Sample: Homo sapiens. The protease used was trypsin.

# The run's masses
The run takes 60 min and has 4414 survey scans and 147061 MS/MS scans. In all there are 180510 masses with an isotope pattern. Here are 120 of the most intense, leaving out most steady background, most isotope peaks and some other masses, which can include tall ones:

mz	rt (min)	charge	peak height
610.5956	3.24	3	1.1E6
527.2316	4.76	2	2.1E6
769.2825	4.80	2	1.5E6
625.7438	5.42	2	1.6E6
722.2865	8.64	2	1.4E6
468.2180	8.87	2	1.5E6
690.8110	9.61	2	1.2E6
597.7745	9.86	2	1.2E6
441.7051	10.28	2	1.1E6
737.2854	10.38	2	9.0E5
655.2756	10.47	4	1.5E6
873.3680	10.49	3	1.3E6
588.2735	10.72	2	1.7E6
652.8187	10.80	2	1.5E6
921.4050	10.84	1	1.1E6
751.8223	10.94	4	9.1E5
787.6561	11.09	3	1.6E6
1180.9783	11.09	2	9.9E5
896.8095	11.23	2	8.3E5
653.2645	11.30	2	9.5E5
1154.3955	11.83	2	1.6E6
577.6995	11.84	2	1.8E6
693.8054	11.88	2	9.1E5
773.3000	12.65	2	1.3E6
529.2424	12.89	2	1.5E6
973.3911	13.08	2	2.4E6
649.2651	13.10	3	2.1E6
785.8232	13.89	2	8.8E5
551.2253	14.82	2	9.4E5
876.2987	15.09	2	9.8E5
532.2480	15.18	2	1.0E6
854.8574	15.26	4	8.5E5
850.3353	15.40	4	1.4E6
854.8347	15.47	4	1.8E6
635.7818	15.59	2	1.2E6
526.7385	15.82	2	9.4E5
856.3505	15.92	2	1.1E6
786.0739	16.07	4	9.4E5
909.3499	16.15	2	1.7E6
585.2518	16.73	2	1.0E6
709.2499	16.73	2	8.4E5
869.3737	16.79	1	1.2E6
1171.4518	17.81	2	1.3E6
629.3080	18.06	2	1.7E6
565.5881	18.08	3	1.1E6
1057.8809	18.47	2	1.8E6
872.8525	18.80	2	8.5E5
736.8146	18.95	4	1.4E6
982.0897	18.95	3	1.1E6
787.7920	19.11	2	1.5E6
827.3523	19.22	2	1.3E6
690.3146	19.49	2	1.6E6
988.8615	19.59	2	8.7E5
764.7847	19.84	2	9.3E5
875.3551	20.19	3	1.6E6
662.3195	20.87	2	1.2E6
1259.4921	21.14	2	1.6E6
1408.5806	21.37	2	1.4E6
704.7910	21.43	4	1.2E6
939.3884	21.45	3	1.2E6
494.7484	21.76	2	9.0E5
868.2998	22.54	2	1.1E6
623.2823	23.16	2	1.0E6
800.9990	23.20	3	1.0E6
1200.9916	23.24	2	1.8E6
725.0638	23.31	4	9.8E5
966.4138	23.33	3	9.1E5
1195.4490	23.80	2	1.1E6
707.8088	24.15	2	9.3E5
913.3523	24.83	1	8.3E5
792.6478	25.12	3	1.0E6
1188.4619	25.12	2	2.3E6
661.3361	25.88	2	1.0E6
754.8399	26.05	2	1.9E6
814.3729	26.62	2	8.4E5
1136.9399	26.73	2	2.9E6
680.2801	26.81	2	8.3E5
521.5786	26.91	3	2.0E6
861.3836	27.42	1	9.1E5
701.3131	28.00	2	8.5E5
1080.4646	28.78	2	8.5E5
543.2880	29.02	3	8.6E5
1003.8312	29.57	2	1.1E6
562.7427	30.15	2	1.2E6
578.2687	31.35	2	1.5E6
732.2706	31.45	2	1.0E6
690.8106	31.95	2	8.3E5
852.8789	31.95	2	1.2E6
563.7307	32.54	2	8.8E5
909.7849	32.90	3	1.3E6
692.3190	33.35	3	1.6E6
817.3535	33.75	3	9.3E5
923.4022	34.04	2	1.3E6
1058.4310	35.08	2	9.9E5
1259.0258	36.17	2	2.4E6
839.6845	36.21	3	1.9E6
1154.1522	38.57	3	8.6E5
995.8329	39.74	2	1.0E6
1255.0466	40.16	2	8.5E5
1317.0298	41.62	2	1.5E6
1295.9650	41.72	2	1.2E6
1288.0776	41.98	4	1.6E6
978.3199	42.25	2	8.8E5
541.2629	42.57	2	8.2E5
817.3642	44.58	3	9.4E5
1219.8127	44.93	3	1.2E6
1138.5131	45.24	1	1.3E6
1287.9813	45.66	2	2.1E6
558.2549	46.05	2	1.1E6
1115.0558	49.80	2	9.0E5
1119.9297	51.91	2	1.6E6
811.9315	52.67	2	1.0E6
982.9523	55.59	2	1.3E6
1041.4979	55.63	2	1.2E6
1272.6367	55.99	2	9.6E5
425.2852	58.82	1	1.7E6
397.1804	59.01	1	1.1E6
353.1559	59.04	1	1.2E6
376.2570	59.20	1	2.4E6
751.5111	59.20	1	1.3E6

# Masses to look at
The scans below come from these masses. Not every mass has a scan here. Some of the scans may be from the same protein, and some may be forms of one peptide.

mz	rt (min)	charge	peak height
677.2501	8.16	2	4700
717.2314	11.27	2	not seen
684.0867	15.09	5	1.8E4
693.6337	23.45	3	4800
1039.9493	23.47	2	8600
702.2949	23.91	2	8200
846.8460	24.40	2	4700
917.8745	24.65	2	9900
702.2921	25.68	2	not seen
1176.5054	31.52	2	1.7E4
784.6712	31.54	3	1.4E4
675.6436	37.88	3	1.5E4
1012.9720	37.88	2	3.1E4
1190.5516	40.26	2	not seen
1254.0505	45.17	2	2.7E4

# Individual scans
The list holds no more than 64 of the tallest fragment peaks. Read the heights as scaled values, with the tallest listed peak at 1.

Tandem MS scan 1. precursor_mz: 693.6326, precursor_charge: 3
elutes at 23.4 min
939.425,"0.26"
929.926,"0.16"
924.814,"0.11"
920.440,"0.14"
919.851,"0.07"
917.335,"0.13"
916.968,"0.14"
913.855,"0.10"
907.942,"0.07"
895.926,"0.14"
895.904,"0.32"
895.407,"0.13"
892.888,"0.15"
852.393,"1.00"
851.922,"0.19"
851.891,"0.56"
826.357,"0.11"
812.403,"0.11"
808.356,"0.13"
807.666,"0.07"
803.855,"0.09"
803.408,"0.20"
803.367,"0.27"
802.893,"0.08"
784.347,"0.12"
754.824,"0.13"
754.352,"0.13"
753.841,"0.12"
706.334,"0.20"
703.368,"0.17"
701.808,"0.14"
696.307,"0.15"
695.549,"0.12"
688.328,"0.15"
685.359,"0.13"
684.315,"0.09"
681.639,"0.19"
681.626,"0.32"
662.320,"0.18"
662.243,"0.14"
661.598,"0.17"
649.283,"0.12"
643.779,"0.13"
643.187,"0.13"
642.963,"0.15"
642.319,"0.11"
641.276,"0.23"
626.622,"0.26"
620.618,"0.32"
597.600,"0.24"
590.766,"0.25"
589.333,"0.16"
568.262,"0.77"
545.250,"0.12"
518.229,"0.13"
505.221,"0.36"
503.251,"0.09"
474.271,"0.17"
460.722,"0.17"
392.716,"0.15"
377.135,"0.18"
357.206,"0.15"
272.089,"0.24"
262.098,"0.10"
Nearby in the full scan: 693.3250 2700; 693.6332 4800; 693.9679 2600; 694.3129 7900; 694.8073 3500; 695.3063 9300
Putative IDs:
#1 DSSSPVDRPEPEAAS[Phospho]PTTR, probability 98%
Assigned peaks:
939.425,"0.26" "?"
929.926,"0.16" "y17-H2O++"
924.814,"0.11" "?"
920.440,"0.14" "?"
919.851,"0.07" "?"
917.335,"0.13" "?"
916.968,"0.14" "?"
913.855,"0.10" "?"
907.942,"0.07" "?"
895.926,"0.14" "?"
895.904,"0.32" "?"
895.407,"0.13" "y16++"
892.888,"0.15" "?"
852.393,"1.00" "y15++ 13C"
851.922,"0.19" "?"
851.891,"0.56" "y15++"
826.357,"0.11" "b8-H2O"
812.403,"0.11" "?"
808.356,"0.13" "?"
807.666,"0.07" "?"
803.855,"0.09" "?"
803.408,"0.20" "?"
803.367,"0.27" "y14++"
802.893,"0.08" "y15-H3PO4++"
784.347,"0.12" "?"
754.824,"0.13" "?"
754.352,"0.13" "b15-H3PO4++"
753.841,"0.12" "y13++"
706.334,"0.20" "?"
703.368,"0.17" "?"
701.808,"0.14" "?"
696.307,"0.15" "y12++"
695.549,"0.12" "?"
688.328,"0.15" "?"
685.359,"0.13" "y7-H3PO4"
684.315,"0.09" "b13++"
681.639,"0.19" "?"
681.626,"0.32" "?"
662.320,"0.18" "?"
662.243,"0.14" "?"
661.598,"0.17" "?"
649.283,"0.12" "?"
643.779,"0.13" "?"
643.187,"0.13" "?"
642.963,"0.15" "?"
642.319,"0.11" "?"
641.276,"0.23" "y5"
626.622,"0.26" "?"
620.618,"0.32" "?"
597.600,"0.24" "?"
590.766,"0.25" "?"
589.333,"0.16" "?"
568.262,"0.77" "?"
545.250,"0.12" "?"
518.229,"0.13" "?"
505.221,"0.36" "y9++"
503.251,"0.09" "?"
474.271,"0.17" "y4"
460.722,"0.17" "?"
392.716,"0.15" "?"
377.135,"0.18" "b4"
357.206,"0.15" "?"
272.089,"0.24" "b3-H2O"
262.098,"0.10" "?"

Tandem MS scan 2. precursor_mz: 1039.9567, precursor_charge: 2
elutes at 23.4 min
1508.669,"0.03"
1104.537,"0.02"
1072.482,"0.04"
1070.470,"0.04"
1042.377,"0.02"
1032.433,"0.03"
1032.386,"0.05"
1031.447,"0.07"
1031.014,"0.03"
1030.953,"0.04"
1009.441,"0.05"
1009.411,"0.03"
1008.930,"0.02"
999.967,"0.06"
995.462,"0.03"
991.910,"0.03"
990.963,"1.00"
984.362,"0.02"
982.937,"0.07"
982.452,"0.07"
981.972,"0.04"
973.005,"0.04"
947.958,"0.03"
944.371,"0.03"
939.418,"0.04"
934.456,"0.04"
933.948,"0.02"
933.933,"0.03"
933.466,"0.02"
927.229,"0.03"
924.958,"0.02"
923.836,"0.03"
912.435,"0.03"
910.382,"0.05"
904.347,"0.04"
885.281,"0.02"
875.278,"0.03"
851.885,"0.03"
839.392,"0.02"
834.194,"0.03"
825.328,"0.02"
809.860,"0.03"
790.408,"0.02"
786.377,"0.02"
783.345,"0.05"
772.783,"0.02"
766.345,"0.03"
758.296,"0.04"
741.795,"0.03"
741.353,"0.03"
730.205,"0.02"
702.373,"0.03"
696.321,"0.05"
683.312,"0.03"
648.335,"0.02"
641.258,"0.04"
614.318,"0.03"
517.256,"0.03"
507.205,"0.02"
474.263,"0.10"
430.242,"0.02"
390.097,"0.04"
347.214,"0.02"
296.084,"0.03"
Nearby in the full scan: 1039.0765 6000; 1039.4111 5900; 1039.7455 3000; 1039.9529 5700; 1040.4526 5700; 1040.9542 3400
Same neutral mass as scan 1, at another charge and at about the same time. Shared peaks include that scan's y4, y12++ and y15++.
Putative IDs:
#1 DSSSPVDRPEPEAAS[Phospho]PTTR, probability 70%
Assigned peaks:
1508.669,"0.03" "?"
1104.537,"0.02" "?"
1072.482,"0.04" "?"
1070.470,"0.04" "b10"
1042.377,"0.02" "?"
1032.433,"0.03" "?"
1032.386,"0.05" "?"
1031.447,"0.07" "precursor-NH3++"
1031.014,"0.03" "?"
1030.953,"0.04" "precursor-H2O++"
1009.441,"0.05" "y9"
1009.411,"0.03" "?"
1008.930,"0.02" "?"
999.967,"0.06" "?"
995.462,"0.03" "?"
991.910,"0.03" "?"
990.963,"1.00" "precursor-H3PO4++"
984.362,"0.02" "?"
982.937,"0.07" "?"
982.452,"0.07" "y18++"
981.972,"0.04" "?"
973.005,"0.04" "?"
947.958,"0.03" "?"
944.371,"0.03" "b18-NH3++"
939.418,"0.04" "?"
934.456,"0.04" "?"
933.948,"0.02" "?"
933.933,"0.03" "?"
933.466,"0.02" "y18-H3PO4++"
927.229,"0.03" "?"
924.958,"0.02" "?"
923.836,"0.03" "?"
912.435,"0.03" "?"
910.382,"0.05" "?"
904.347,"0.04" "?"
885.281,"0.02" "?"
875.278,"0.03" "?"
851.885,"0.03" "y15++"
839.392,"0.02" "?"
834.194,"0.03" "?"
825.328,"0.02" "?"
809.860,"0.03" "?"
790.408,"0.02" "?"
786.377,"0.02" "?"
783.345,"0.05" "y7"
772.783,"0.02" "?"
766.345,"0.03" "?"
758.296,"0.04" "?"
741.795,"0.03" "?"
741.353,"0.03" "?"
730.205,"0.02" "?"
702.373,"0.03" "?"
696.321,"0.05" "y12++"
683.312,"0.03" "?"
648.335,"0.02" "?"
641.258,"0.04" "y5"
614.318,"0.03" "y6-H3PO4"
517.256,"0.03" "?"
507.205,"0.02" "?"
474.263,"0.10" "y4"
430.242,"0.02" "?"
390.097,"0.04" "?"
347.214,"0.02" "?"
296.084,"0.03" "?"

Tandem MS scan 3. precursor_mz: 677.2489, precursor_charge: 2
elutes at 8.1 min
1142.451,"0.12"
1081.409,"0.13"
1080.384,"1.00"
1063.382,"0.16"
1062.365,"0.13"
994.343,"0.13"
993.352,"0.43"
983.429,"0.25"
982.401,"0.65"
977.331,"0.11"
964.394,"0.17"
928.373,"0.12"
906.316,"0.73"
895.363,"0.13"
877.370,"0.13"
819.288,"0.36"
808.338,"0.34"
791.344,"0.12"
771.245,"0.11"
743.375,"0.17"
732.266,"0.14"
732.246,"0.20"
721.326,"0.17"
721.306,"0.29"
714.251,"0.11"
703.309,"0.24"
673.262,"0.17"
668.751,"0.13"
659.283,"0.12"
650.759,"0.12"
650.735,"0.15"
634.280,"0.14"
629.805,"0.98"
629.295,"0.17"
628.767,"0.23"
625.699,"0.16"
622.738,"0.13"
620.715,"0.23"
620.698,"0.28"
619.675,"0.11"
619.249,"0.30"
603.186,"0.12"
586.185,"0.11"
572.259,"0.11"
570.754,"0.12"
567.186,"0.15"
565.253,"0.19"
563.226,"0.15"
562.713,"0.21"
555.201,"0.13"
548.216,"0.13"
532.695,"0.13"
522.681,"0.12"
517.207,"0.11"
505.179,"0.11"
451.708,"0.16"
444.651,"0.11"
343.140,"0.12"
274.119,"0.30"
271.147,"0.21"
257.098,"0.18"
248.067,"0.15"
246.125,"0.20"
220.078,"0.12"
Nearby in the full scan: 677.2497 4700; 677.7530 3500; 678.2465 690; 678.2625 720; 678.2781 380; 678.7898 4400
Putative IDs:
#1 LC[Carbamidomethyl]SSSSS[Phospho]DTSSR, probability 40%
#2 LC[Carbamidomethyl]SSSSSDTS[Phospho]SR, probability 30%
#3 LC[Carbamidomethyl]SSSSSDTSS[Phospho]R, probability 15%
#4 LC[Carbamidomethyl]SSSSSDT[Phospho]SSR, probability 10%
Too few site-determining ions to place the modification firmly.
Assigned peaks (best match):
1142.451,"0.12" "y11-H3PO4"
1081.409,"0.13" "b11-H3PO4"
1080.384,"1.00" "y10"
1063.382,"0.16" "?"
1062.365,"0.13" "y10-H2O"
994.343,"0.13" "?"
993.352,"0.43" "y9"
983.429,"0.25" "?"
982.401,"0.65" "y10-H3PO4"
977.331,"0.11" "?"
964.394,"0.17" "?"
928.373,"0.12" "?"
906.316,"0.73" "y8"
895.363,"0.13" "y9-H3PO4"
877.370,"0.13" "?"
819.288,"0.36" "y7"
808.338,"0.34" "y8-H3PO4"
791.344,"0.12" "?"
771.245,"0.11" "b7-H2O"
743.375,"0.17" "?"
732.266,"0.14" "y6"
732.246,"0.20" "?"
721.326,"0.17" "?"
721.306,"0.29" "y7-H3PO4"
714.251,"0.11" "y6-H2O"
703.309,"0.24" "?"
673.262,"0.17" "?"
668.751,"0.13" "precursor-NH3++"
659.283,"0.12" "?"
650.759,"0.12" "?"
650.735,"0.15" "?"
634.280,"0.14" "y6-H3PO4"
629.805,"0.98" "?"
629.295,"0.17" "?"
628.767,"0.23" "?"
625.699,"0.16" "?"
622.738,"0.13" "?"
620.715,"0.23" "y11++"
620.698,"0.28" "?"
619.675,"0.11" "?"
619.249,"0.30" "?"
603.186,"0.12" "?"
586.185,"0.11" "?"
572.259,"0.11" "?"
570.754,"0.12" "?"
567.186,"0.15" "?"
565.253,"0.19" "y5"
563.226,"0.15" "?"
562.713,"0.21" "?"
555.201,"0.13" "?"
548.216,"0.13" "?"
532.695,"0.13" "?"
522.681,"0.12" "?"
517.207,"0.11" "b5-H2O"
505.179,"0.11" "?"
451.708,"0.16" "?"
444.651,"0.11" "y8-H2O++"
343.140,"0.12" "b3-H2O"
274.119,"0.30" "b2"
271.147,"0.21" "?"
257.098,"0.18" "?"
248.067,"0.15" "?"
246.125,"0.20" "a2"
220.078,"0.12" "?"

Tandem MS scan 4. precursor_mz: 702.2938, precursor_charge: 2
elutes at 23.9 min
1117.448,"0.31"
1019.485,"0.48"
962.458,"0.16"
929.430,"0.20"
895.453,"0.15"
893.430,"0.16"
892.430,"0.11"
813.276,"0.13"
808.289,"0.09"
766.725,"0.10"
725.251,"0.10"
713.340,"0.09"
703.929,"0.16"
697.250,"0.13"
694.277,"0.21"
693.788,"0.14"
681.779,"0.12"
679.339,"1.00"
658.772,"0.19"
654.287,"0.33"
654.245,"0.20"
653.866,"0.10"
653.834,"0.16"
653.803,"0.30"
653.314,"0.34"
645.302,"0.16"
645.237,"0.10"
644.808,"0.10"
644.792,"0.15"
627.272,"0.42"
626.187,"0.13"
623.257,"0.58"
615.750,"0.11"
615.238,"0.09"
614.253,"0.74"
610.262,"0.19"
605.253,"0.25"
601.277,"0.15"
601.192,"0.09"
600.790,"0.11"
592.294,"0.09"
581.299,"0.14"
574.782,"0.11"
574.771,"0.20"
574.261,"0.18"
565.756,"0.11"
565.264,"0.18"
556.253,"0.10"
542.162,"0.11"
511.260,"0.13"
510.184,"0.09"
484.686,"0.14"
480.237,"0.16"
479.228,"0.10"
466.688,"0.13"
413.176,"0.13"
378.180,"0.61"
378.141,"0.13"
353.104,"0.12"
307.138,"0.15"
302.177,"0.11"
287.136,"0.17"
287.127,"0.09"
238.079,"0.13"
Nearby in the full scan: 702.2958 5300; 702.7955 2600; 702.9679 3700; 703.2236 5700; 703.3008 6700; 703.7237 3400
Putative IDs:
#1 SAQGS[Phospho]DVSLTAC[Carbamidomethyl]K, probability 99%
Assigned peaks:
1117.448,"0.31" "y10"
1019.485,"0.48" "y10-H3PO4"
962.458,"0.16" "y9-H3PO4"
929.430,"0.20" "?"
895.453,"0.15" "?"
893.430,"0.16" "y8"
892.430,"0.11" "?"
813.276,"0.13" "?"
808.289,"0.09" "?"
766.725,"0.10" "?"
725.251,"0.10" "b7"
713.340,"0.09" "?"
703.929,"0.16" "?"
697.250,"0.13" "a7"
694.277,"0.21" "?"
693.788,"0.14" "precursor-NH3++"
681.779,"0.12" "?"
679.339,"1.00" "y6"
658.772,"0.19" "y12++"
654.287,"0.33" "?"
654.245,"0.20" "?"
653.866,"0.10" "?"
653.834,"0.16" "?"
653.803,"0.30" "?"
653.314,"0.34" "precursor-H3PO4++"
645.302,"0.16" "?"
645.237,"0.10" "?"
644.808,"0.10" "?"
644.792,"0.15" "?"
627.272,"0.42" "b7-H3PO4"
626.187,"0.13" "b6"
623.257,"0.58" "y11++"
615.750,"0.11" "?"
615.238,"0.09" "?"
614.253,"0.74" "y11-H2O++"
610.262,"0.19" "?"
605.253,"0.25" "?"
601.277,"0.15" "?"
601.192,"0.09" "?"
600.790,"0.11" "?"
592.294,"0.09" "?"
581.299,"0.14" "?"
574.782,"0.11" "?"
574.771,"0.20" "?"
574.261,"0.18" "y11-H3PO4++"
565.756,"0.11" "?"
565.264,"0.18" "?"
556.253,"0.10" "?"
542.162,"0.11" "?"
511.260,"0.13" "?"
510.184,"0.09" "?"
484.686,"0.14" "?"
480.237,"0.16" "?"
479.228,"0.10" "y4"
466.688,"0.13" "?"
413.176,"0.13" "b5-H3PO4"
378.180,"0.61" "y3"
378.141,"0.13" "?"
353.104,"0.12" "?"
307.138,"0.15" "y2"
302.177,"0.11" "?"
287.136,"0.17" "b3"
287.127,"0.09" "?"
238.079,"0.13" "?"

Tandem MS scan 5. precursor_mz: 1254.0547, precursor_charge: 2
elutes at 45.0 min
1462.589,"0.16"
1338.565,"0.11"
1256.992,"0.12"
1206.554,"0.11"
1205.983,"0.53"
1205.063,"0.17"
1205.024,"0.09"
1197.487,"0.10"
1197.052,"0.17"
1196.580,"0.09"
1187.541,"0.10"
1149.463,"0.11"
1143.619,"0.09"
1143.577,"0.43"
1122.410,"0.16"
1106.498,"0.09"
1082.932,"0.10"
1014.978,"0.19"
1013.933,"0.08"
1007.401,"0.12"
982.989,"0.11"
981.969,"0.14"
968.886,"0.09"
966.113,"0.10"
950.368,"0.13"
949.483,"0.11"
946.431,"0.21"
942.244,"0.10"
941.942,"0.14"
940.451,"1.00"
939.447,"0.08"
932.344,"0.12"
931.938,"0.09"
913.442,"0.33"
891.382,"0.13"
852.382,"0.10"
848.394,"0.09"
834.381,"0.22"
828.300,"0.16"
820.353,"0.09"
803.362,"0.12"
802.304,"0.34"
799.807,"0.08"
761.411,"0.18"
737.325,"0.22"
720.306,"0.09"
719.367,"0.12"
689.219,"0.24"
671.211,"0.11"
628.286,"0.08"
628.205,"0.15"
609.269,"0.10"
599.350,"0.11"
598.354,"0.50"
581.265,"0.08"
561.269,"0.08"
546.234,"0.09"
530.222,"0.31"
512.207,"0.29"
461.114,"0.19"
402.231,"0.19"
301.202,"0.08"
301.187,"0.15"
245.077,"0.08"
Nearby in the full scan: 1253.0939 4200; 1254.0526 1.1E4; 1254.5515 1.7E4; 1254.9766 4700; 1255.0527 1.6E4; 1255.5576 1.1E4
Putative IDs: none found

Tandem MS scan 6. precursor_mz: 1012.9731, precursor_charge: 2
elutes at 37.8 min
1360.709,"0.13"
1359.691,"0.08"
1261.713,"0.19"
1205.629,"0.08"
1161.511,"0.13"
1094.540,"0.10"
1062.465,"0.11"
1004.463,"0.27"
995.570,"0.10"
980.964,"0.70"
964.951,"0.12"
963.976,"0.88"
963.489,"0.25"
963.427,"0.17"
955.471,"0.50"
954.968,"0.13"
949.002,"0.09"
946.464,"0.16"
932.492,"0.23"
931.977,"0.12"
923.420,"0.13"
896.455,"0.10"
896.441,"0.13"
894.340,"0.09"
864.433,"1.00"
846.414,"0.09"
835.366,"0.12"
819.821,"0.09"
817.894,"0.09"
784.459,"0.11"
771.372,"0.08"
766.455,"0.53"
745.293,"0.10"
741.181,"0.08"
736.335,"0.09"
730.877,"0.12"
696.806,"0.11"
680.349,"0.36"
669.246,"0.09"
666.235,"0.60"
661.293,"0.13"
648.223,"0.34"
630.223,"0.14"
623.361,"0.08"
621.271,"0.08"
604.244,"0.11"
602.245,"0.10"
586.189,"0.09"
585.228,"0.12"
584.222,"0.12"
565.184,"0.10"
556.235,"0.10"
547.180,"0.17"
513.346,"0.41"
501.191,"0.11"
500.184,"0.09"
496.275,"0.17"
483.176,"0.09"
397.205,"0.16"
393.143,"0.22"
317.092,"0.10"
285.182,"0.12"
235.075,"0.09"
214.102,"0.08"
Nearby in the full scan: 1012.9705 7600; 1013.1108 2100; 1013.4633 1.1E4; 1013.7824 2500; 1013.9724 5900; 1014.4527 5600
Putative IDs:
#1 SM[Oxidation]GTGDTPGLEVPSS[Phospho]PLRK, probability 80%
#2 SM[Oxidation]GTGDTPGLEVPS[Phospho]SPLRK, probability 20%
Too few site-determining ions to place the modification firmly.
Assigned peaks (best match):
1360.709,"0.13" "?"
1359.691,"0.08" "y12"
1261.713,"0.19" "y12-H3PO4"
1205.629,"0.08" "y10"
1161.511,"0.13" "b12"
1094.540,"0.10" "?"
1062.465,"0.11" "?"
1004.463,"0.27" "precursor-NH3++"
995.570,"0.10" "?"
980.964,"0.70" "precursor-CH4SO++"
964.951,"0.12" "?"
963.976,"0.88" "precursor-H3PO4++"
963.489,"0.25" "y8"
963.427,"0.17" "?"
955.471,"0.50" "?"
954.968,"0.13" "?"
949.002,"0.09" "?"
946.464,"0.16" "y8-NH3"
932.492,"0.23" "?"
931.977,"0.12" "?"
923.420,"0.13" "?"
896.455,"0.10" "?"
896.441,"0.13" "?"
894.340,"0.09" "?"
864.433,"1.00" "y7"
846.414,"0.09" "y7-H2O"
835.366,"0.12" "?"
819.821,"0.09" "?"
817.894,"0.09" "?"
784.459,"0.11" "?"
771.372,"0.08" "?"
766.455,"0.53" "y7-H3PO4"
745.293,"0.10" "b8-H2O"
741.181,"0.08" "?"
736.335,"0.09" "?"
730.877,"0.12" "y13++"
696.806,"0.11" "?"
680.349,"0.36" "y5"
669.246,"0.09" "?"
666.235,"0.60" "b7"
661.293,"0.13" "?"
648.223,"0.34" "b7-H2O"
630.223,"0.14" "?"
623.361,"0.08" "?"
621.271,"0.08" "?"
604.244,"0.11" "?"
602.245,"0.10" "b7-CH4SO"
586.189,"0.09" "?"
585.228,"0.12" "?"
584.222,"0.12" "?"
565.184,"0.10" "b6"
556.235,"0.10" "?"
547.180,"0.17" "b6-H2O"
513.346,"0.41" "y4"
501.191,"0.11" "b6-CH4SO"
500.184,"0.09" "?"
496.275,"0.17" "internal PGLEV"
483.176,"0.09" "?"
397.205,"0.16" "internal PGLE"
393.143,"0.22" "b4"
317.092,"0.10" "?"
285.182,"0.12" "?"
235.075,"0.09" "b2"
214.102,"0.08" "?"

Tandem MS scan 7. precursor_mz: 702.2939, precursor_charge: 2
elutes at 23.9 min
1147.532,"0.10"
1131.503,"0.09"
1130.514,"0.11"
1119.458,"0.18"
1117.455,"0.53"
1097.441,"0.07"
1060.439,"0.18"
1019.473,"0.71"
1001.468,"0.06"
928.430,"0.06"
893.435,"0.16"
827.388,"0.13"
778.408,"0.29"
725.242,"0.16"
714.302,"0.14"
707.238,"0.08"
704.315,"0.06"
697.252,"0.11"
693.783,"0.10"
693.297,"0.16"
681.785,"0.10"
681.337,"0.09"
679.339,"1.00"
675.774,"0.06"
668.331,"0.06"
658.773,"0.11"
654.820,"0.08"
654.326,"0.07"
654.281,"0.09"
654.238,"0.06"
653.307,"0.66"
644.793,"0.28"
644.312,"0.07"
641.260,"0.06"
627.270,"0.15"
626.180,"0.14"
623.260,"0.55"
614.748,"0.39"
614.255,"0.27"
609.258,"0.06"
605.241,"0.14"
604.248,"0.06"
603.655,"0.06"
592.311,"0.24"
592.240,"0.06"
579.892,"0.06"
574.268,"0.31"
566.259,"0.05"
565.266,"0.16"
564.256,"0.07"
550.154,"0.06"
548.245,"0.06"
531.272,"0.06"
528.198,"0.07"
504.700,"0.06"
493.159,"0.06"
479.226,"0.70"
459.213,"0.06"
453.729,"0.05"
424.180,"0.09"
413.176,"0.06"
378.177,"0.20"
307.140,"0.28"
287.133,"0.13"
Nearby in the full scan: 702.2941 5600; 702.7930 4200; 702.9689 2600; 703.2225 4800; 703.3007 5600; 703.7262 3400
Same precursor as scan 4 and at about the same time. Recurring here: scan 4's y2, y3, y4, y6, y8, y10, y11++ and y12++.
Putative IDs:
#1 SAQGS[Phospho]DVSLTAC[Carbamidomethyl]K, probability 99%
Assigned peaks:
1147.532,"0.10" "y11-H3PO4"
1131.503,"0.09" "?"
1130.514,"0.11" "?"
1119.458,"0.18" "?"
1117.455,"0.53" "y10"
1097.441,"0.07" "b11"
1060.439,"0.18" "y9"
1019.473,"0.71" "y10-H3PO4"
1001.468,"0.06" "?"
928.430,"0.06" "b10-H3PO4"
893.435,"0.16" "y8"
827.388,"0.13" "b9-H3PO4"
778.408,"0.29" "y7"
725.242,"0.16" "b7"
714.302,"0.14" "b8-H3PO4"
707.238,"0.08" "b7-H2O"
704.315,"0.06" "?"
697.252,"0.11" "a7"
693.783,"0.10" "precursor-NH3++"
693.297,"0.16" "precursor-H2O++"
681.785,"0.10" "?"
681.337,"0.09" "?"
679.339,"1.00" "y6"
675.774,"0.06" "?"
668.331,"0.06" "?"
658.773,"0.11" "y12++"
654.820,"0.08" "?"
654.326,"0.07" "?"
654.281,"0.09" "?"
654.238,"0.06" "?"
653.307,"0.66" "precursor-H3PO4++"
644.793,"0.28" "?"
644.312,"0.07" "?"
641.260,"0.06" "?"
627.270,"0.15" "b7-H3PO4"
626.180,"0.14" "b6"
623.260,"0.55" "y11++"
614.748,"0.39" "y11-NH3++"
614.255,"0.27" "y11-H2O++"
609.258,"0.06" "?"
605.241,"0.14" "?"
604.248,"0.06" "?"
603.655,"0.06" "?"
592.311,"0.24" "y5"
592.240,"0.06" "?"
579.892,"0.06" "?"
574.268,"0.31" "y11-H3PO4++"
566.259,"0.05" "?"
565.266,"0.16" "?"
564.256,"0.07" "?"
550.154,"0.06" "?"
548.245,"0.06" "?"
531.272,"0.06" "?"
528.198,"0.07" "b6-H3PO4"
504.700,"0.06" "?"
493.159,"0.06" "?"
479.226,"0.70" "y4"
459.213,"0.06" "?"
453.729,"0.05" "?"
424.180,"0.09" "?"
413.176,"0.06" "b5-H3PO4"
378.177,"0.20" "y3"
307.140,"0.28" "y2"
287.133,"0.13" "b3"

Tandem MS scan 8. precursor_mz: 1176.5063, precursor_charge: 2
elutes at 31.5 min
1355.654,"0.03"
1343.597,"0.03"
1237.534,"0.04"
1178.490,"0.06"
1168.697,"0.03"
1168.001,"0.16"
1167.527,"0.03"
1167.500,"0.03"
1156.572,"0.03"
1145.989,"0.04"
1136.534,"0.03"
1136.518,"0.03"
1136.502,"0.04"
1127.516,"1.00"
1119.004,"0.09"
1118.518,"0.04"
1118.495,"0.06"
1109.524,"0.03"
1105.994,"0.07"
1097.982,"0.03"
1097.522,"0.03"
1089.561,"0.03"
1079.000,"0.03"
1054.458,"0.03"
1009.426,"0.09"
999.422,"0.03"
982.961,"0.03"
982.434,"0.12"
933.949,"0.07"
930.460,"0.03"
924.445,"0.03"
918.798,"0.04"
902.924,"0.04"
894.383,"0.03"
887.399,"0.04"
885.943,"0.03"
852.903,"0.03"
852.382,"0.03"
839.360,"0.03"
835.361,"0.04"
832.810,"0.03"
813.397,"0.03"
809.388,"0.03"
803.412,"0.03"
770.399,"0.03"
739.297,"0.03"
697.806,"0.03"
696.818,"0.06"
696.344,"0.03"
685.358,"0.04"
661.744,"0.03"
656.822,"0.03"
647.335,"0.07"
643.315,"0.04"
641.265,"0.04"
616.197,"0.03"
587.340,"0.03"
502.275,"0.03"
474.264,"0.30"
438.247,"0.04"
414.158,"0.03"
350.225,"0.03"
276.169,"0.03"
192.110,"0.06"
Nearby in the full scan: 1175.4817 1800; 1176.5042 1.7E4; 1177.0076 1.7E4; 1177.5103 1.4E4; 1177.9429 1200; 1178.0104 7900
Putative IDs:
#1 SWDSSSPVDRPEPEAAS[Phospho]PTTR, probability 90%
Assigned peaks:
1355.654,"0.03" "?"
1343.597,"0.03" "b12"
1237.534,"0.04" "?"
1178.490,"0.06" "?"
1168.697,"0.03" "?"
1168.001,"0.16" "precursor-NH3++"
1167.527,"0.03" "?"
1167.500,"0.03" "precursor-H2O++"
1156.572,"0.03" "?"
1145.989,"0.04" "?"
1136.534,"0.03" "?"
1136.518,"0.03" "?"
1136.502,"0.04" "?"
1127.516,"1.00" "precursor-H3PO4++"
1119.004,"0.09" "?"
1118.518,"0.04" "?"
1118.495,"0.06" "?"
1109.524,"0.03" "?"
1105.994,"0.07" "?"
1097.982,"0.03" "?"
1097.522,"0.03" "?"
1089.561,"0.03" "?"
1079.000,"0.03" "?"
1054.458,"0.03" "?"
1009.426,"0.09" "y9"
999.422,"0.03" "?"
982.961,"0.03" "?"
982.434,"0.12" "y18++"
933.949,"0.07" "?"
930.460,"0.03" "?"
924.445,"0.03" "?"
918.798,"0.04" "?"
902.924,"0.04" "?"
894.383,"0.03" "y8-H2O"
887.399,"0.04" "?"
885.943,"0.03" "?"
852.903,"0.03" "?"
852.382,"0.03" "?"
839.360,"0.03" "?"
835.361,"0.04" "?"
832.810,"0.03" "?"
813.397,"0.03" "?"
809.388,"0.03" "?"
803.412,"0.03" "?"
770.399,"0.03" "?"
739.297,"0.03" "?"
697.806,"0.03" "?"
696.818,"0.06" "?"
696.344,"0.03" "?"
685.358,"0.04" "y7-H3PO4"
661.744,"0.03" "?"
656.822,"0.03" "?"
647.335,"0.07" "y12-H3PO4++"
643.315,"0.04" "?"
641.265,"0.04" "y5"
616.197,"0.03" "?"
587.340,"0.03" "?"
502.275,"0.03" "?"
474.264,"0.30" "y4"
438.247,"0.04" "?"
414.158,"0.03" "?"
350.225,"0.03" "?"
276.169,"0.03" "y2"
192.110,"0.06" "?"

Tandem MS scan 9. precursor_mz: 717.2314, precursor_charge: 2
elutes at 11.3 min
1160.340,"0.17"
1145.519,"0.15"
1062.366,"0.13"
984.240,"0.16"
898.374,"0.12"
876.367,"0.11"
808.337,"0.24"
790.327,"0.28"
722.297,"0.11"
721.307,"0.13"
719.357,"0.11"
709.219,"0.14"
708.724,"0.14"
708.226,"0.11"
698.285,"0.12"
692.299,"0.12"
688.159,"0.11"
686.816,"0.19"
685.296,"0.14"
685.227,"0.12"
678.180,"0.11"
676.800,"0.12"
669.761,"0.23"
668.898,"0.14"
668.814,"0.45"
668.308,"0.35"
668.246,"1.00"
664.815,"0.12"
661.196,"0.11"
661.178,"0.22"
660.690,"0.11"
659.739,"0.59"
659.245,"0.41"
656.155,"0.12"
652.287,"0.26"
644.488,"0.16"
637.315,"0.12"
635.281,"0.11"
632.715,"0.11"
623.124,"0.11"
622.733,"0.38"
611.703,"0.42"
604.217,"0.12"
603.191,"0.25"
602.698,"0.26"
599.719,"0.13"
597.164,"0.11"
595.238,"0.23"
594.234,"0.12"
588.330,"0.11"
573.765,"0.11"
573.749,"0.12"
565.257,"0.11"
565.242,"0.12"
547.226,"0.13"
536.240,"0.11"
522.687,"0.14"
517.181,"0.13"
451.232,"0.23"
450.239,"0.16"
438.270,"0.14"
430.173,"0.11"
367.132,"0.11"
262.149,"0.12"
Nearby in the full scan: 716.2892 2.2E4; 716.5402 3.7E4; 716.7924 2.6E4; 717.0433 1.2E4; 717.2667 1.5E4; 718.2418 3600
Putative IDs:
#1 LC[Carbamidomethyl]S[Phospho]SSS[Phospho]SDTSSR, probability 35%
#2 LC[Carbamidomethyl]SS[Phospho]SS[Phospho]SDTSSR, probability 30%
#3 LC[Carbamidomethyl]SS[Phospho]S[Phospho]SSDTSSR, probability 10%
#4 LC[Carbamidomethyl]S[Phospho]SS[Phospho]SSDTSSR, probability 10%
Too few site-determining ions to place the modification firmly.
Assigned peaks (best match):
1160.340,"0.17" "y10"
1145.519,"0.15" "?"
1062.366,"0.13" "y10-H3PO4"
984.240,"0.16" "b8"
898.374,"0.12" "?"
876.367,"0.11" "?"
808.337,"0.24" "y8-H3PO4"
790.327,"0.28" "?"
722.297,"0.11" "?"
721.307,"0.13" "y7-H3PO4"
719.357,"0.11" "?"
709.219,"0.14" "precursor-NH3++ 13C"
708.724,"0.14" "precursor-NH3++"
708.226,"0.11" "precursor-H2O++"
698.285,"0.12" "?"
692.299,"0.12" "?"
688.159,"0.11" "?"
686.816,"0.19" "?"
685.296,"0.14" "?"
685.227,"0.12" "?"
678.180,"0.11" "?"
676.800,"0.12" "?"
669.761,"0.23" "?"
668.898,"0.14" "?"
668.814,"0.45" "?"
668.308,"0.35" "?"
668.246,"1.00" "precursor-H3PO4++"
664.815,"0.12" "?"
661.196,"0.11" "y11++ 13C"
661.178,"0.22" "?"
660.690,"0.11" "y11++"
659.739,"0.59" "?"
659.245,"0.41" "?"
656.155,"0.12" "?"
652.287,"0.26" "y6"
644.488,"0.16" "?"
637.315,"0.12" "?"
635.281,"0.11" "?"
632.715,"0.11" "?"
623.124,"0.11" "?"
622.733,"0.38" "?"
611.703,"0.42" "y11-H3PO4++"
604.217,"0.12" "?"
603.191,"0.25" "?"
602.698,"0.26" "?"
599.719,"0.13" "?"
597.164,"0.11" "b5-H2O"
595.238,"0.23" "?"
594.234,"0.12" "?"
588.330,"0.11" "?"
573.765,"0.11" "?"
573.749,"0.12" "?"
565.257,"0.11" "y5"
565.242,"0.12" "?"
547.226,"0.13" "?"
536.240,"0.11" "?"
522.687,"0.14" "?"
517.181,"0.13" "?"
451.232,"0.23" "?"
450.239,"0.16" "y4"
438.270,"0.14" "?"
430.173,"0.11" "b4-H3PO4"
367.132,"0.11" "?"
262.149,"0.12" "y2"

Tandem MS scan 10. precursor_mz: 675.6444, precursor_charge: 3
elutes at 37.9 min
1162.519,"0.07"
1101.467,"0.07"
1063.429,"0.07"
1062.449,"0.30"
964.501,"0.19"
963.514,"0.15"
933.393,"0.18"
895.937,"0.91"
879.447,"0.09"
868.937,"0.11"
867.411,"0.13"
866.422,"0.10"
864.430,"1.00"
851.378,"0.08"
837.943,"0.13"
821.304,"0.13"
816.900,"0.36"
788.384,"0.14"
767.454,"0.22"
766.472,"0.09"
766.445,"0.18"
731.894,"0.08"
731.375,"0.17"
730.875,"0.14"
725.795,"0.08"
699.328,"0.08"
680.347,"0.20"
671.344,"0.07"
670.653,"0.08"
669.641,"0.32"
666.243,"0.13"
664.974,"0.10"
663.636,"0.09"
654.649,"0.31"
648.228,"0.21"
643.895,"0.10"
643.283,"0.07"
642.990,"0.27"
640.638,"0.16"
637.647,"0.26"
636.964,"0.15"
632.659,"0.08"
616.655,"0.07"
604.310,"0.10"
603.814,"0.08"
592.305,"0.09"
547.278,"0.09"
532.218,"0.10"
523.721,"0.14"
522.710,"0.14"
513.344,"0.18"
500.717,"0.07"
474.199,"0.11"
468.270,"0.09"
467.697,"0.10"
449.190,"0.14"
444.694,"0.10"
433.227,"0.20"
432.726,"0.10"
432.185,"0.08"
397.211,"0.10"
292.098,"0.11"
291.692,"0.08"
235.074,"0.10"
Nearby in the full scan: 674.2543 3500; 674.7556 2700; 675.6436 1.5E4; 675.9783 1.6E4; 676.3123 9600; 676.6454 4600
Putative IDs:
#1 SM[Oxidation]GTGDTPGLEVPSS[Phospho]PLRK, probability 80%
#2 SM[Oxidation]GTGDTPGLEVPS[Phospho]SPLRK, probability 15%
Too few site-determining ions to place the modification firmly.
Assigned peaks (best match):
1162.519,"0.07" "?"
1101.467,"0.07" "?"
1063.429,"0.07" "?"
1062.449,"0.30" "b11"
964.501,"0.19" "?"
963.514,"0.15" "y8"
933.393,"0.18" "b10"
895.937,"0.91" "y17++"
879.447,"0.09" "?"
868.937,"0.11" "?"
867.411,"0.13" "y16++"
866.422,"0.10" "?"
864.430,"1.00" "y7"
851.378,"0.08" "?"
837.943,"0.13" "?"
821.304,"0.13" "?"
816.900,"0.36" "y15++"
788.384,"0.14" "y14++"
767.454,"0.22" "?"
766.472,"0.09" "?"
766.445,"0.18" "y7-H3PO4"
731.894,"0.08" "?"
731.375,"0.17" "y13++ 13C"
730.875,"0.14" "y13++"
725.795,"0.08" "?"
699.328,"0.08" "?"
680.347,"0.20" "y5"
671.344,"0.07" "y12-H2O++"
670.653,"0.08" "?"
669.641,"0.32" "precursor-H2O+++"
666.243,"0.13" "b7"
664.974,"0.10" "?"
663.636,"0.09" "?"
654.649,"0.31" "?"
648.228,"0.21" "b7-H2O"
643.895,"0.10" "?"
643.283,"0.07" "?"
642.990,"0.27" "precursor-H3PO4+++"
640.638,"0.16" "?"
637.647,"0.26" "?"
636.964,"0.15" "?"
632.659,"0.08" "?"
616.655,"0.07" "?"
604.310,"0.10" "?"
603.814,"0.08" "?"
592.305,"0.09" "?"
547.278,"0.09" "?"
532.218,"0.10" "?"
523.721,"0.14" "?"
522.710,"0.14" "?"
513.344,"0.18" "y4"
500.717,"0.07" "?"
474.199,"0.11" "?"
468.270,"0.09" "?"
467.697,"0.10" "?"
449.190,"0.14" "?"
444.694,"0.10" "?"
433.227,"0.20" "?"
432.726,"0.10" "y7++"
432.185,"0.08" "?"
397.211,"0.10" "?"
292.098,"0.11" "b3"
291.692,"0.08" "y5-H3PO4++"
235.074,"0.10" "b2"

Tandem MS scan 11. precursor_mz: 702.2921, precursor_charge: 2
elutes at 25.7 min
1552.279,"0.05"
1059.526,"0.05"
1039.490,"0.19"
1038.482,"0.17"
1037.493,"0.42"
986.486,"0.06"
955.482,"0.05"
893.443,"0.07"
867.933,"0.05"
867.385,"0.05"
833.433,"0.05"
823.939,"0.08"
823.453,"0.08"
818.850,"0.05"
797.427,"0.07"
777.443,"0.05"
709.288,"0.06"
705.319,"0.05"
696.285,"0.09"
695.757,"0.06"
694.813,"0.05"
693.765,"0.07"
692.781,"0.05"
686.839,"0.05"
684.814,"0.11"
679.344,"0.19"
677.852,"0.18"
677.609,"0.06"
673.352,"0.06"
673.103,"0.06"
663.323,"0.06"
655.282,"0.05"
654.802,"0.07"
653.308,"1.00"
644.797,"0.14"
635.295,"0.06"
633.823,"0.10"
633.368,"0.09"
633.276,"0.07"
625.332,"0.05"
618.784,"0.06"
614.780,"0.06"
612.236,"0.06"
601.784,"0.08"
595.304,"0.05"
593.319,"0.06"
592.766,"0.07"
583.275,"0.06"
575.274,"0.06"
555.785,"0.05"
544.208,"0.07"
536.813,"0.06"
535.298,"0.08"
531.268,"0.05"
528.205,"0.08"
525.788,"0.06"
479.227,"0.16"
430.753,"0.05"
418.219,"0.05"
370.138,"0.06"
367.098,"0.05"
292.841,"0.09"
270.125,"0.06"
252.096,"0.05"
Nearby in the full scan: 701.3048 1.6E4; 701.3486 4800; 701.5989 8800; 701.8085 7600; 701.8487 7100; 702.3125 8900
Same precursor as scan 4, but 2 min later. A modification may sit on another residue here, which would move the fragments between the two sites. Recurring here: scan 4's y4, y6 and y8.
Putative IDs:
#1 S[Phospho]AQGSDVSLTAC[Carbamidomethyl]K, probability 99%
Assigned peaks:
1552.279,"0.05" "?"
1059.526,"0.05" "?"
1039.490,"0.19" "?"
1038.482,"0.17" "?"
1037.493,"0.42" "y10"
986.486,"0.06" "?"
955.482,"0.05" "?"
893.443,"0.07" "y8"
867.933,"0.05" "?"
867.385,"0.05" "?"
833.433,"0.05" "?"
823.939,"0.08" "?"
823.453,"0.08" "?"
818.850,"0.05" "?"
797.427,"0.07" "?"
777.443,"0.05" "?"
709.288,"0.06" "?"
705.319,"0.05" "?"
696.285,"0.09" "?"
695.757,"0.06" "?"
694.813,"0.05" "?"
693.765,"0.07" "?"
692.781,"0.05" "?"
686.839,"0.05" "?"
684.814,"0.11" "?"
679.344,"0.19" "y6"
677.852,"0.18" "?"
677.609,"0.06" "?"
673.352,"0.06" "?"
673.103,"0.06" "?"
663.323,"0.06" "?"
655.282,"0.05" "?"
654.802,"0.07" "?"
653.308,"1.00" "precursor-H3PO4++"
644.797,"0.14" "?"
635.295,"0.06" "?"
633.823,"0.10" "?"
633.368,"0.09" "?"
633.276,"0.07" "?"
625.332,"0.05" "?"
618.784,"0.06" "?"
614.780,"0.06" "?"
612.236,"0.06" "?"
601.784,"0.08" "?"
595.304,"0.05" "?"
593.319,"0.06" "?"
592.766,"0.07" "?"
583.275,"0.06" "y11++"
575.274,"0.06" "?"
555.785,"0.05" "?"
544.208,"0.07" "?"
536.813,"0.06" "?"
535.298,"0.08" "?"
531.268,"0.05" "?"
528.205,"0.08" "b6-H3PO4"
525.788,"0.06" "?"
479.227,"0.16" "y4"
430.753,"0.05" "?"
418.219,"0.05" "?"
370.138,"0.06" "?"
367.098,"0.05" "b3"
292.841,"0.09" "?"
270.125,"0.06" "?"
252.096,"0.05" "?"

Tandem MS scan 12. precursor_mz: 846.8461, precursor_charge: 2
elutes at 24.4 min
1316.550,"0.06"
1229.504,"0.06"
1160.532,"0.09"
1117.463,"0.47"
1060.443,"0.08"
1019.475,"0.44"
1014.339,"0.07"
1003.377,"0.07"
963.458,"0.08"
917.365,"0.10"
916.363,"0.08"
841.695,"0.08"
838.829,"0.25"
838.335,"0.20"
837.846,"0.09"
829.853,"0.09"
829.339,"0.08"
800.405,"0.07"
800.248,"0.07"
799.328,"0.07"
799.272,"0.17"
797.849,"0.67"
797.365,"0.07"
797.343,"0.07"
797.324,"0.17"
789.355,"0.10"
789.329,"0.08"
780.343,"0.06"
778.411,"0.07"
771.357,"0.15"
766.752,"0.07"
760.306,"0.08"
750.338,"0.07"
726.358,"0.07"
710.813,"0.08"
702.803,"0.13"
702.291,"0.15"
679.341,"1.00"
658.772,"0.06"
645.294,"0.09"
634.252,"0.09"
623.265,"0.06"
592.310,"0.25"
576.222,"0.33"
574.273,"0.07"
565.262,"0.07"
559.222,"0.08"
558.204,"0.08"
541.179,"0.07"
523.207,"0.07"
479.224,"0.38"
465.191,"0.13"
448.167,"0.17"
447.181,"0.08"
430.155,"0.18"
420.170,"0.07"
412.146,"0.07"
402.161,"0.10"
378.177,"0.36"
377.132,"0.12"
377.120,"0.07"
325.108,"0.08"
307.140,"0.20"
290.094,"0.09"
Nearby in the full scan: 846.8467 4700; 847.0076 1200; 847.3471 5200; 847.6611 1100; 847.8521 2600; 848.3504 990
Compared with scan 7, the neutral mass is about 289.10 Da heavier. Recurring here: that scan's y4, y5, y6, y7, y9, y10, y11++ and y12++. Moved by the same mass: scan 7's b7 to 1014.339 (b10 here).
Putative IDs:
#1 SSDSAQGS[Phospho]DVSLTAC[Carbamidomethyl]K, probability 99%
Assigned peaks:
1316.550,"0.06" "y12"
1229.504,"0.06" "?"
1160.532,"0.09" "?"
1117.463,"0.47" "y10"
1060.443,"0.08" "y9"
1019.475,"0.44" "y10-H3PO4"
1014.339,"0.07" "b10"
1003.377,"0.07" "b11-H3PO4"
963.458,"0.08" "?"
917.365,"0.10" "?"
916.363,"0.08" "b10-H3PO4"
841.695,"0.08" "?"
838.829,"0.25" "precursor-NH3++ 13C"
838.335,"0.20" "precursor-NH3++"
837.846,"0.09" "precursor-H2O++"
829.853,"0.09" "?"
829.339,"0.08" "?"
800.405,"0.07" "?"
800.248,"0.07" "b8"
799.328,"0.07" "?"
799.272,"0.17" "?"
797.849,"0.67" "precursor-H3PO4++"
797.365,"0.07" "?"
797.343,"0.07" "?"
797.324,"0.17" "?"
789.355,"0.10" "?"
789.329,"0.08" "?"
780.343,"0.06" "?"
778.411,"0.07" "y7"
771.357,"0.15" "?"
766.752,"0.07" "?"
760.306,"0.08" "?"
750.338,"0.07" "?"
726.358,"0.07" "?"
710.813,"0.08" "y14-H3PO4++"
702.803,"0.13" "?"
702.291,"0.15" "y13++"
679.341,"1.00" "y6"
658.772,"0.06" "y12++"
645.294,"0.09" "?"
634.252,"0.09" "?"
623.265,"0.06" "y11++"
592.310,"0.25" "y5"
576.222,"0.33" "b6"
574.273,"0.07" "y11-H3PO4++"
565.262,"0.07" "?"
559.222,"0.08" "?"
558.204,"0.08" "?"
541.179,"0.07" "?"
523.207,"0.07" "?"
479.224,"0.38" "y4"
465.191,"0.13" "?"
448.167,"0.17" "b5"
447.181,"0.08" "?"
430.155,"0.18" "b5-H2O"
420.170,"0.07" "a5"
412.146,"0.07" "?"
402.161,"0.10" "internal DSAQ"
378.177,"0.36" "y3"
377.132,"0.12" "b4"
377.120,"0.07" "?"
325.108,"0.08" "?"
307.140,"0.20" "y2"
290.094,"0.09" "b3"

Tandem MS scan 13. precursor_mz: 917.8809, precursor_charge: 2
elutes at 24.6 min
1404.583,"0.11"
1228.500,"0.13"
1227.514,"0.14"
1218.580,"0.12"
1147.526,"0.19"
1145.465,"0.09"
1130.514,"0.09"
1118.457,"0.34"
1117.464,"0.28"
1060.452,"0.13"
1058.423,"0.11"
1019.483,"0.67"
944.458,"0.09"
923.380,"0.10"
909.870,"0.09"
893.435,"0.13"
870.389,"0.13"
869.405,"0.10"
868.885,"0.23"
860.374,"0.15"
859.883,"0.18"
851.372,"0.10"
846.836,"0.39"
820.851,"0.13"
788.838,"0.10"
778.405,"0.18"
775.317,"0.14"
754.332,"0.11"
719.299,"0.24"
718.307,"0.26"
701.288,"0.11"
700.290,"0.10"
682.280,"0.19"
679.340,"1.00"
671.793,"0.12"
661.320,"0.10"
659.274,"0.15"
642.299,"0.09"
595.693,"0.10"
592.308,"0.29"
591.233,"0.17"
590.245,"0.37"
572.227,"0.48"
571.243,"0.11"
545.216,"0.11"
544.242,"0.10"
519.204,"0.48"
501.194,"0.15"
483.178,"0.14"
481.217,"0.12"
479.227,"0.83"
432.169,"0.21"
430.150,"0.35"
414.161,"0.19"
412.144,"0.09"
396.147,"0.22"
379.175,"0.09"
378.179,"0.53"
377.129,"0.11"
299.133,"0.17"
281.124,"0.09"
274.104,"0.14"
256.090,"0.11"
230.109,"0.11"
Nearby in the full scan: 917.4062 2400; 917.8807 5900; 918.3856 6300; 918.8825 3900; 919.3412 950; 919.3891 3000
Against scan 12, the neutral mass is about 142.07 Da heavier. The peaks in common include scan 12's y3, y4, y5, y6, y7 and y10. Moved by the same mass: scan 12's b3 to 432.169 (b5 here), b4 to 519.204 (b6 here), b5 to 590.245 (b7 here), b6 to 718.307 (b8 here).
Putative IDs:
#1 AASSDSAQGS[Phospho]DVSLTAC[Carbamidomethyl]K, probability 99%
Assigned peaks:
1404.583,"0.11" "?"
1228.500,"0.13" "y11-NH3"
1227.514,"0.14" "y11-H2O"
1218.580,"0.12" "y12-H3PO4"
1147.526,"0.19" "y11-H3PO4"
1145.465,"0.09" "b13-H3PO4"
1130.514,"0.09" "?"
1118.457,"0.34" "?"
1117.464,"0.28" "y10"
1060.452,"0.13" "?"
1058.423,"0.11" "b12-H3PO4"
1019.483,"0.67" "y10-H3PO4"
944.458,"0.09" "?"
923.380,"0.10" "?"
909.870,"0.09" "?"
893.435,"0.13" "y8"
870.389,"0.13" "?"
869.405,"0.10" "?"
868.885,"0.23" "precursor-H3PO4++"
860.374,"0.15" "?"
859.883,"0.18" "?"
851.372,"0.10" "?"
846.836,"0.39" "y16++"
820.851,"0.13" "?"
788.838,"0.10" "?"
778.405,"0.18" "y7"
775.317,"0.14" "b9"
754.332,"0.11" "y15-H3PO4++"
719.299,"0.24" "?"
718.307,"0.26" "b8"
701.288,"0.11" "?"
700.290,"0.10" "b8-H2O"
682.280,"0.19" "?"
679.340,"1.00" "y6"
671.793,"0.12" "?"
661.320,"0.10" "y6-H2O"
659.274,"0.15" "?"
642.299,"0.09" "?"
595.693,"0.10" "?"
592.308,"0.29" "y5"
591.233,"0.17" "?"
590.245,"0.37" "b7"
572.227,"0.48" "b7-H2O"
571.243,"0.11" "?"
545.216,"0.11" "?"
544.242,"0.10" "?"
519.204,"0.48" "b6"
501.194,"0.15" "b6-H2O"
483.178,"0.14" "?"
481.217,"0.12" "?"
479.227,"0.83" "y4"
432.169,"0.21" "b5"
430.150,"0.35" "?"
414.161,"0.19" "b5-H2O"
412.144,"0.09" "?"
396.147,"0.22" "?"
379.175,"0.09" "?"
378.179,"0.53" "y3"
377.129,"0.11" "internal SSDS"
299.133,"0.17" "b4-H2O"
281.124,"0.09" "?"
274.104,"0.14" "internal DSA"
256.090,"0.11" "internal DSA-H2O"
230.109,"0.11" "b3"

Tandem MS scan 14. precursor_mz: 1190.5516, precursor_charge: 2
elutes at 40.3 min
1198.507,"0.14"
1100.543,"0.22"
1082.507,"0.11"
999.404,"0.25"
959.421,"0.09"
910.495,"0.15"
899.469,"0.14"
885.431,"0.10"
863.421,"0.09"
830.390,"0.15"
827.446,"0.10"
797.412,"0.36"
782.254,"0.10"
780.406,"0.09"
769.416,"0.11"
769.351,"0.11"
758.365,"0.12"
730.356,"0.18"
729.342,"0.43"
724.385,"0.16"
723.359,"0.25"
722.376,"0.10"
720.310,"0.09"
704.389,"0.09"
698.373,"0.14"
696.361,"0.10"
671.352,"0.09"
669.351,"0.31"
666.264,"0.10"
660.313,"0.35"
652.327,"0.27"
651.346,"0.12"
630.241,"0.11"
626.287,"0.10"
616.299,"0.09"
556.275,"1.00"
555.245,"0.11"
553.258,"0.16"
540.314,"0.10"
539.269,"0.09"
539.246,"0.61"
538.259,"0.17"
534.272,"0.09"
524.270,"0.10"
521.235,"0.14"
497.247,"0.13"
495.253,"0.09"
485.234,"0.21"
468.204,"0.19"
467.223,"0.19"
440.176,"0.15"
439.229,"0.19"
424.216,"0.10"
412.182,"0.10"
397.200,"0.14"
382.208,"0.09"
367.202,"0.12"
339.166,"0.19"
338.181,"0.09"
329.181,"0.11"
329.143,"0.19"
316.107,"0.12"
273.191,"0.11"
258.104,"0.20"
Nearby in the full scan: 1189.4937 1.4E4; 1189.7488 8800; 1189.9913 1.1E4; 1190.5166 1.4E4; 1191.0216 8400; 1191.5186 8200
Putative IDs:
#1 QVQEAIAGISNAAQATS[Phospho]PTDEAK, probability 90%
Assigned peaks:
1198.507,"0.14" "y11"
1100.543,"0.22" "y11-H3PO4"
1082.507,"0.11" "?"
999.404,"0.25" "y9"
959.421,"0.09" "?"
910.495,"0.15" "b9"
899.469,"0.14" "y19-H3PO4++"
885.431,"0.10" "?"
863.421,"0.09" "?"
830.390,"0.15" "y8-H3PO4"
827.446,"0.10" "?"
797.412,"0.36" "b8"
782.254,"0.10" "?"
780.406,"0.09" "?"
769.416,"0.11" "a8"
769.351,"0.11" "?"
758.365,"0.12" "?"
730.356,"0.18" "?"
729.342,"0.43" "y7-H3PO4"
724.385,"0.16" "?"
723.359,"0.25" "b7-NH3"
722.376,"0.10" "b7-H2O"
720.310,"0.09" "?"
704.389,"0.09" "?"
698.373,"0.14" "?"
696.361,"0.10" "?"
671.352,"0.09" "?"
669.351,"0.31" "b6"
666.264,"0.10" "?"
660.313,"0.35" "y6"
652.327,"0.27" "b6-NH3"
651.346,"0.12" "b6-H2O"
630.241,"0.11" "?"
626.287,"0.10" "?"
616.299,"0.09" "?"
556.275,"1.00" "b5"
555.245,"0.11" "?"
553.258,"0.16" "?"
540.314,"0.10" "?"
539.269,"0.09" "?"
539.246,"0.61" "b5-NH3"
538.259,"0.17" "b5-H2O"
534.272,"0.09" "?"
524.270,"0.10" "?"
521.235,"0.14" "?"
497.247,"0.13" "?"
495.253,"0.09" "?"
485.234,"0.21" "b4"
468.204,"0.19" "b4-NH3"
467.223,"0.19" "b4-H2O"
440.176,"0.15" "?"
439.229,"0.19" "?"
424.216,"0.10" "?"
412.182,"0.10" "?"
397.200,"0.14" "?"
382.208,"0.09" "?"
367.202,"0.12" "?"
339.166,"0.19" "b3-NH3"
338.181,"0.09" "b3-H2O"
329.181,"0.11" "y3-H2O"
329.143,"0.19" "internal QEA"
316.107,"0.12" "?"
273.191,"0.11" "?"
258.104,"0.20" "?"

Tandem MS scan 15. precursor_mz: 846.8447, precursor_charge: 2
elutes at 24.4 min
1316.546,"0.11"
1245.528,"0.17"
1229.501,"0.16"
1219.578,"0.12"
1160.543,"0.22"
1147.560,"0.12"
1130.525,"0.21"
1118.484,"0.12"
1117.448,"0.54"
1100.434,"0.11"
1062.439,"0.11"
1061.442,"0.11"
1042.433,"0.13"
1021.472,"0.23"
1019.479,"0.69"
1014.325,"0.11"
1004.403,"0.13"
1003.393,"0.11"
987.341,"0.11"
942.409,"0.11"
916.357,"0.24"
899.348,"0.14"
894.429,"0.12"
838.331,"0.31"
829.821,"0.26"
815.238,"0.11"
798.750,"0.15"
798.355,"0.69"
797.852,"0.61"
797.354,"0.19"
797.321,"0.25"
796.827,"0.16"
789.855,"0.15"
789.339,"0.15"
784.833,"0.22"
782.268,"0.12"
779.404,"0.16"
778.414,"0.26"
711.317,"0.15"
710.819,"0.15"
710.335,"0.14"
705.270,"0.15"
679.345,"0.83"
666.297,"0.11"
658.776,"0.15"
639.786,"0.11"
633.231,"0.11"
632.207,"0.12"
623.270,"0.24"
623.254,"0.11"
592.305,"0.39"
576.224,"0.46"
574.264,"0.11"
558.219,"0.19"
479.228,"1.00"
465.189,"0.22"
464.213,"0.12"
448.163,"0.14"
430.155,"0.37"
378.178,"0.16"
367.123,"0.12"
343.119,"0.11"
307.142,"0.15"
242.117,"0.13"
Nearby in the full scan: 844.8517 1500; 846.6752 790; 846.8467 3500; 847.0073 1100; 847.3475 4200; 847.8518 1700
Same precursor as scan 12 and at about the same time. Shared peaks include that scan's y4, y5, y6, y7, y10, y11++, y12 and y12++.
Putative IDs:
#1 SSDSAQGS[Phospho]DVSLTAC[Carbamidomethyl]K, probability 99%
Assigned peaks:
1316.546,"0.11" "y12"
1245.528,"0.17" "y11"
1229.501,"0.16" "?"
1219.578,"0.12" "?"
1160.543,"0.22" "?"
1147.560,"0.12" "y11-H3PO4"
1130.525,"0.21" "?"
1118.484,"0.12" "?"
1117.448,"0.54" "y10"
1100.434,"0.11" "y10-NH3"
1062.439,"0.11" "?"
1061.442,"0.11" "?"
1042.433,"0.13" "y9-H2O"
1021.472,"0.23" "?"
1019.479,"0.69" "y10-H3PO4"
1014.325,"0.11" "b10"
1004.403,"0.13" "b11-H3PO4 13C"
1003.393,"0.11" "b11-H3PO4"
987.341,"0.11" "?"
942.409,"0.11" "?"
916.357,"0.24" "b10-H3PO4"
899.348,"0.14" "?"
894.429,"0.12" "?"
838.331,"0.31" "precursor-NH3++"
829.821,"0.26" "?"
815.238,"0.11" "?"
798.750,"0.15" "?"
798.355,"0.69" "precursor-H3PO4++ 13C"
797.852,"0.61" "precursor-H3PO4++"
797.354,"0.19" "?"
797.321,"0.25" "?"
796.827,"0.16" "?"
789.855,"0.15" "?"
789.339,"0.15" "?"
784.833,"0.22" "?"
782.268,"0.12" "?"
779.404,"0.16" "?"
778.414,"0.26" "y7"
711.317,"0.15" "y14-H3PO4++ 13C"
710.819,"0.15" "y14-H3PO4++"
710.335,"0.14" "?"
705.270,"0.15" "?"
679.345,"0.83" "y6"
666.297,"0.11" "?"
658.776,"0.15" "y12++"
639.786,"0.11" "?"
633.231,"0.11" "b7"
632.207,"0.12" "?"
623.270,"0.24" "y11++"
623.254,"0.11" "?"
592.305,"0.39" "y5"
576.224,"0.46" "b6"
574.264,"0.11" "y11-H3PO4++"
558.219,"0.19" "b6-H2O"
479.228,"1.00" "y4"
465.189,"0.22" "?"
464.213,"0.12" "?"
448.163,"0.14" "b5"
430.155,"0.37" "b5-H2O"
378.178,"0.16" "y3"
367.123,"0.12" "?"
343.119,"0.11" "?"
307.142,"0.15" "y2"
242.117,"0.13" "?"

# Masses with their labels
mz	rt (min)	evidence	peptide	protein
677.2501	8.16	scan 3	LC[Carbamidomethyl]SSSSS[Phospho]DTSSR (site uncertain)	ZC3HC1
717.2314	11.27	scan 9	LC[Carbamidomethyl]S[Phospho]SSS[Phospho]SDTSSR (site uncertain)	ZC3HC1
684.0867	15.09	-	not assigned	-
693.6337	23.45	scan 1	DSSSPVDRPEPEAAS[Phospho]PTTR	ZC3HC1
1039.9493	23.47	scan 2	DSSSPVDRPEPEAAS[Phospho]PTTR (uncertain)	ZC3HC1, if the peptide is right
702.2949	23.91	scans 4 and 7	SAQGS[Phospho]DVSLTAC[Carbamidomethyl]K	HLA-A
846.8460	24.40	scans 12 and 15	SSDSAQGS[Phospho]DVSLTAC[Carbamidomethyl]K	HLA-A
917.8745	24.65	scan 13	AASSDSAQGS[Phospho]DVSLTAC[Carbamidomethyl]K	HLA-A
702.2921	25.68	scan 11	S[Phospho]AQGSDVSLTAC[Carbamidomethyl]K	HLA-A
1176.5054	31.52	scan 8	SWDSSSPVDRPEPEAAS[Phospho]PTTR	ZC3HC1
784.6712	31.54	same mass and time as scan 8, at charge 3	SWDSSSPVDRPEPEAAS[Phospho]PTTR	ZC3HC1
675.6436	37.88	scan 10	SM[Oxidation]GTGDTPGLEVPSS[Phospho]PLRK (site uncertain)	ZC3HC1
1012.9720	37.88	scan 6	SM[Oxidation]GTGDTPGLEVPSS[Phospho]PLRK (site uncertain)	ZC3HC1
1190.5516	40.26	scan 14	QVQEAIAGISNAAQATS[Phospho]PTDEAK	CTNNA2
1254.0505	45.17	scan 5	not assigned	-

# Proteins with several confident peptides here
- Scans 1, 3, 6, 8, 9 and 10: 4 peptides of Zinc finger C3HC-type protein 1 (ZC3HC1, Q86WB0). These scans cover residues 354-374, 381-399 and 405-416 of its 502 residues. Scan 2 may belong here too.
- Scans 4, 7, 11, 12, 13 and 15: 3 peptides of HLA class I histocompatibility antigen, A alpha chain (HLA-A, P04439). These scans cover residues 347-364 of its 365 residues.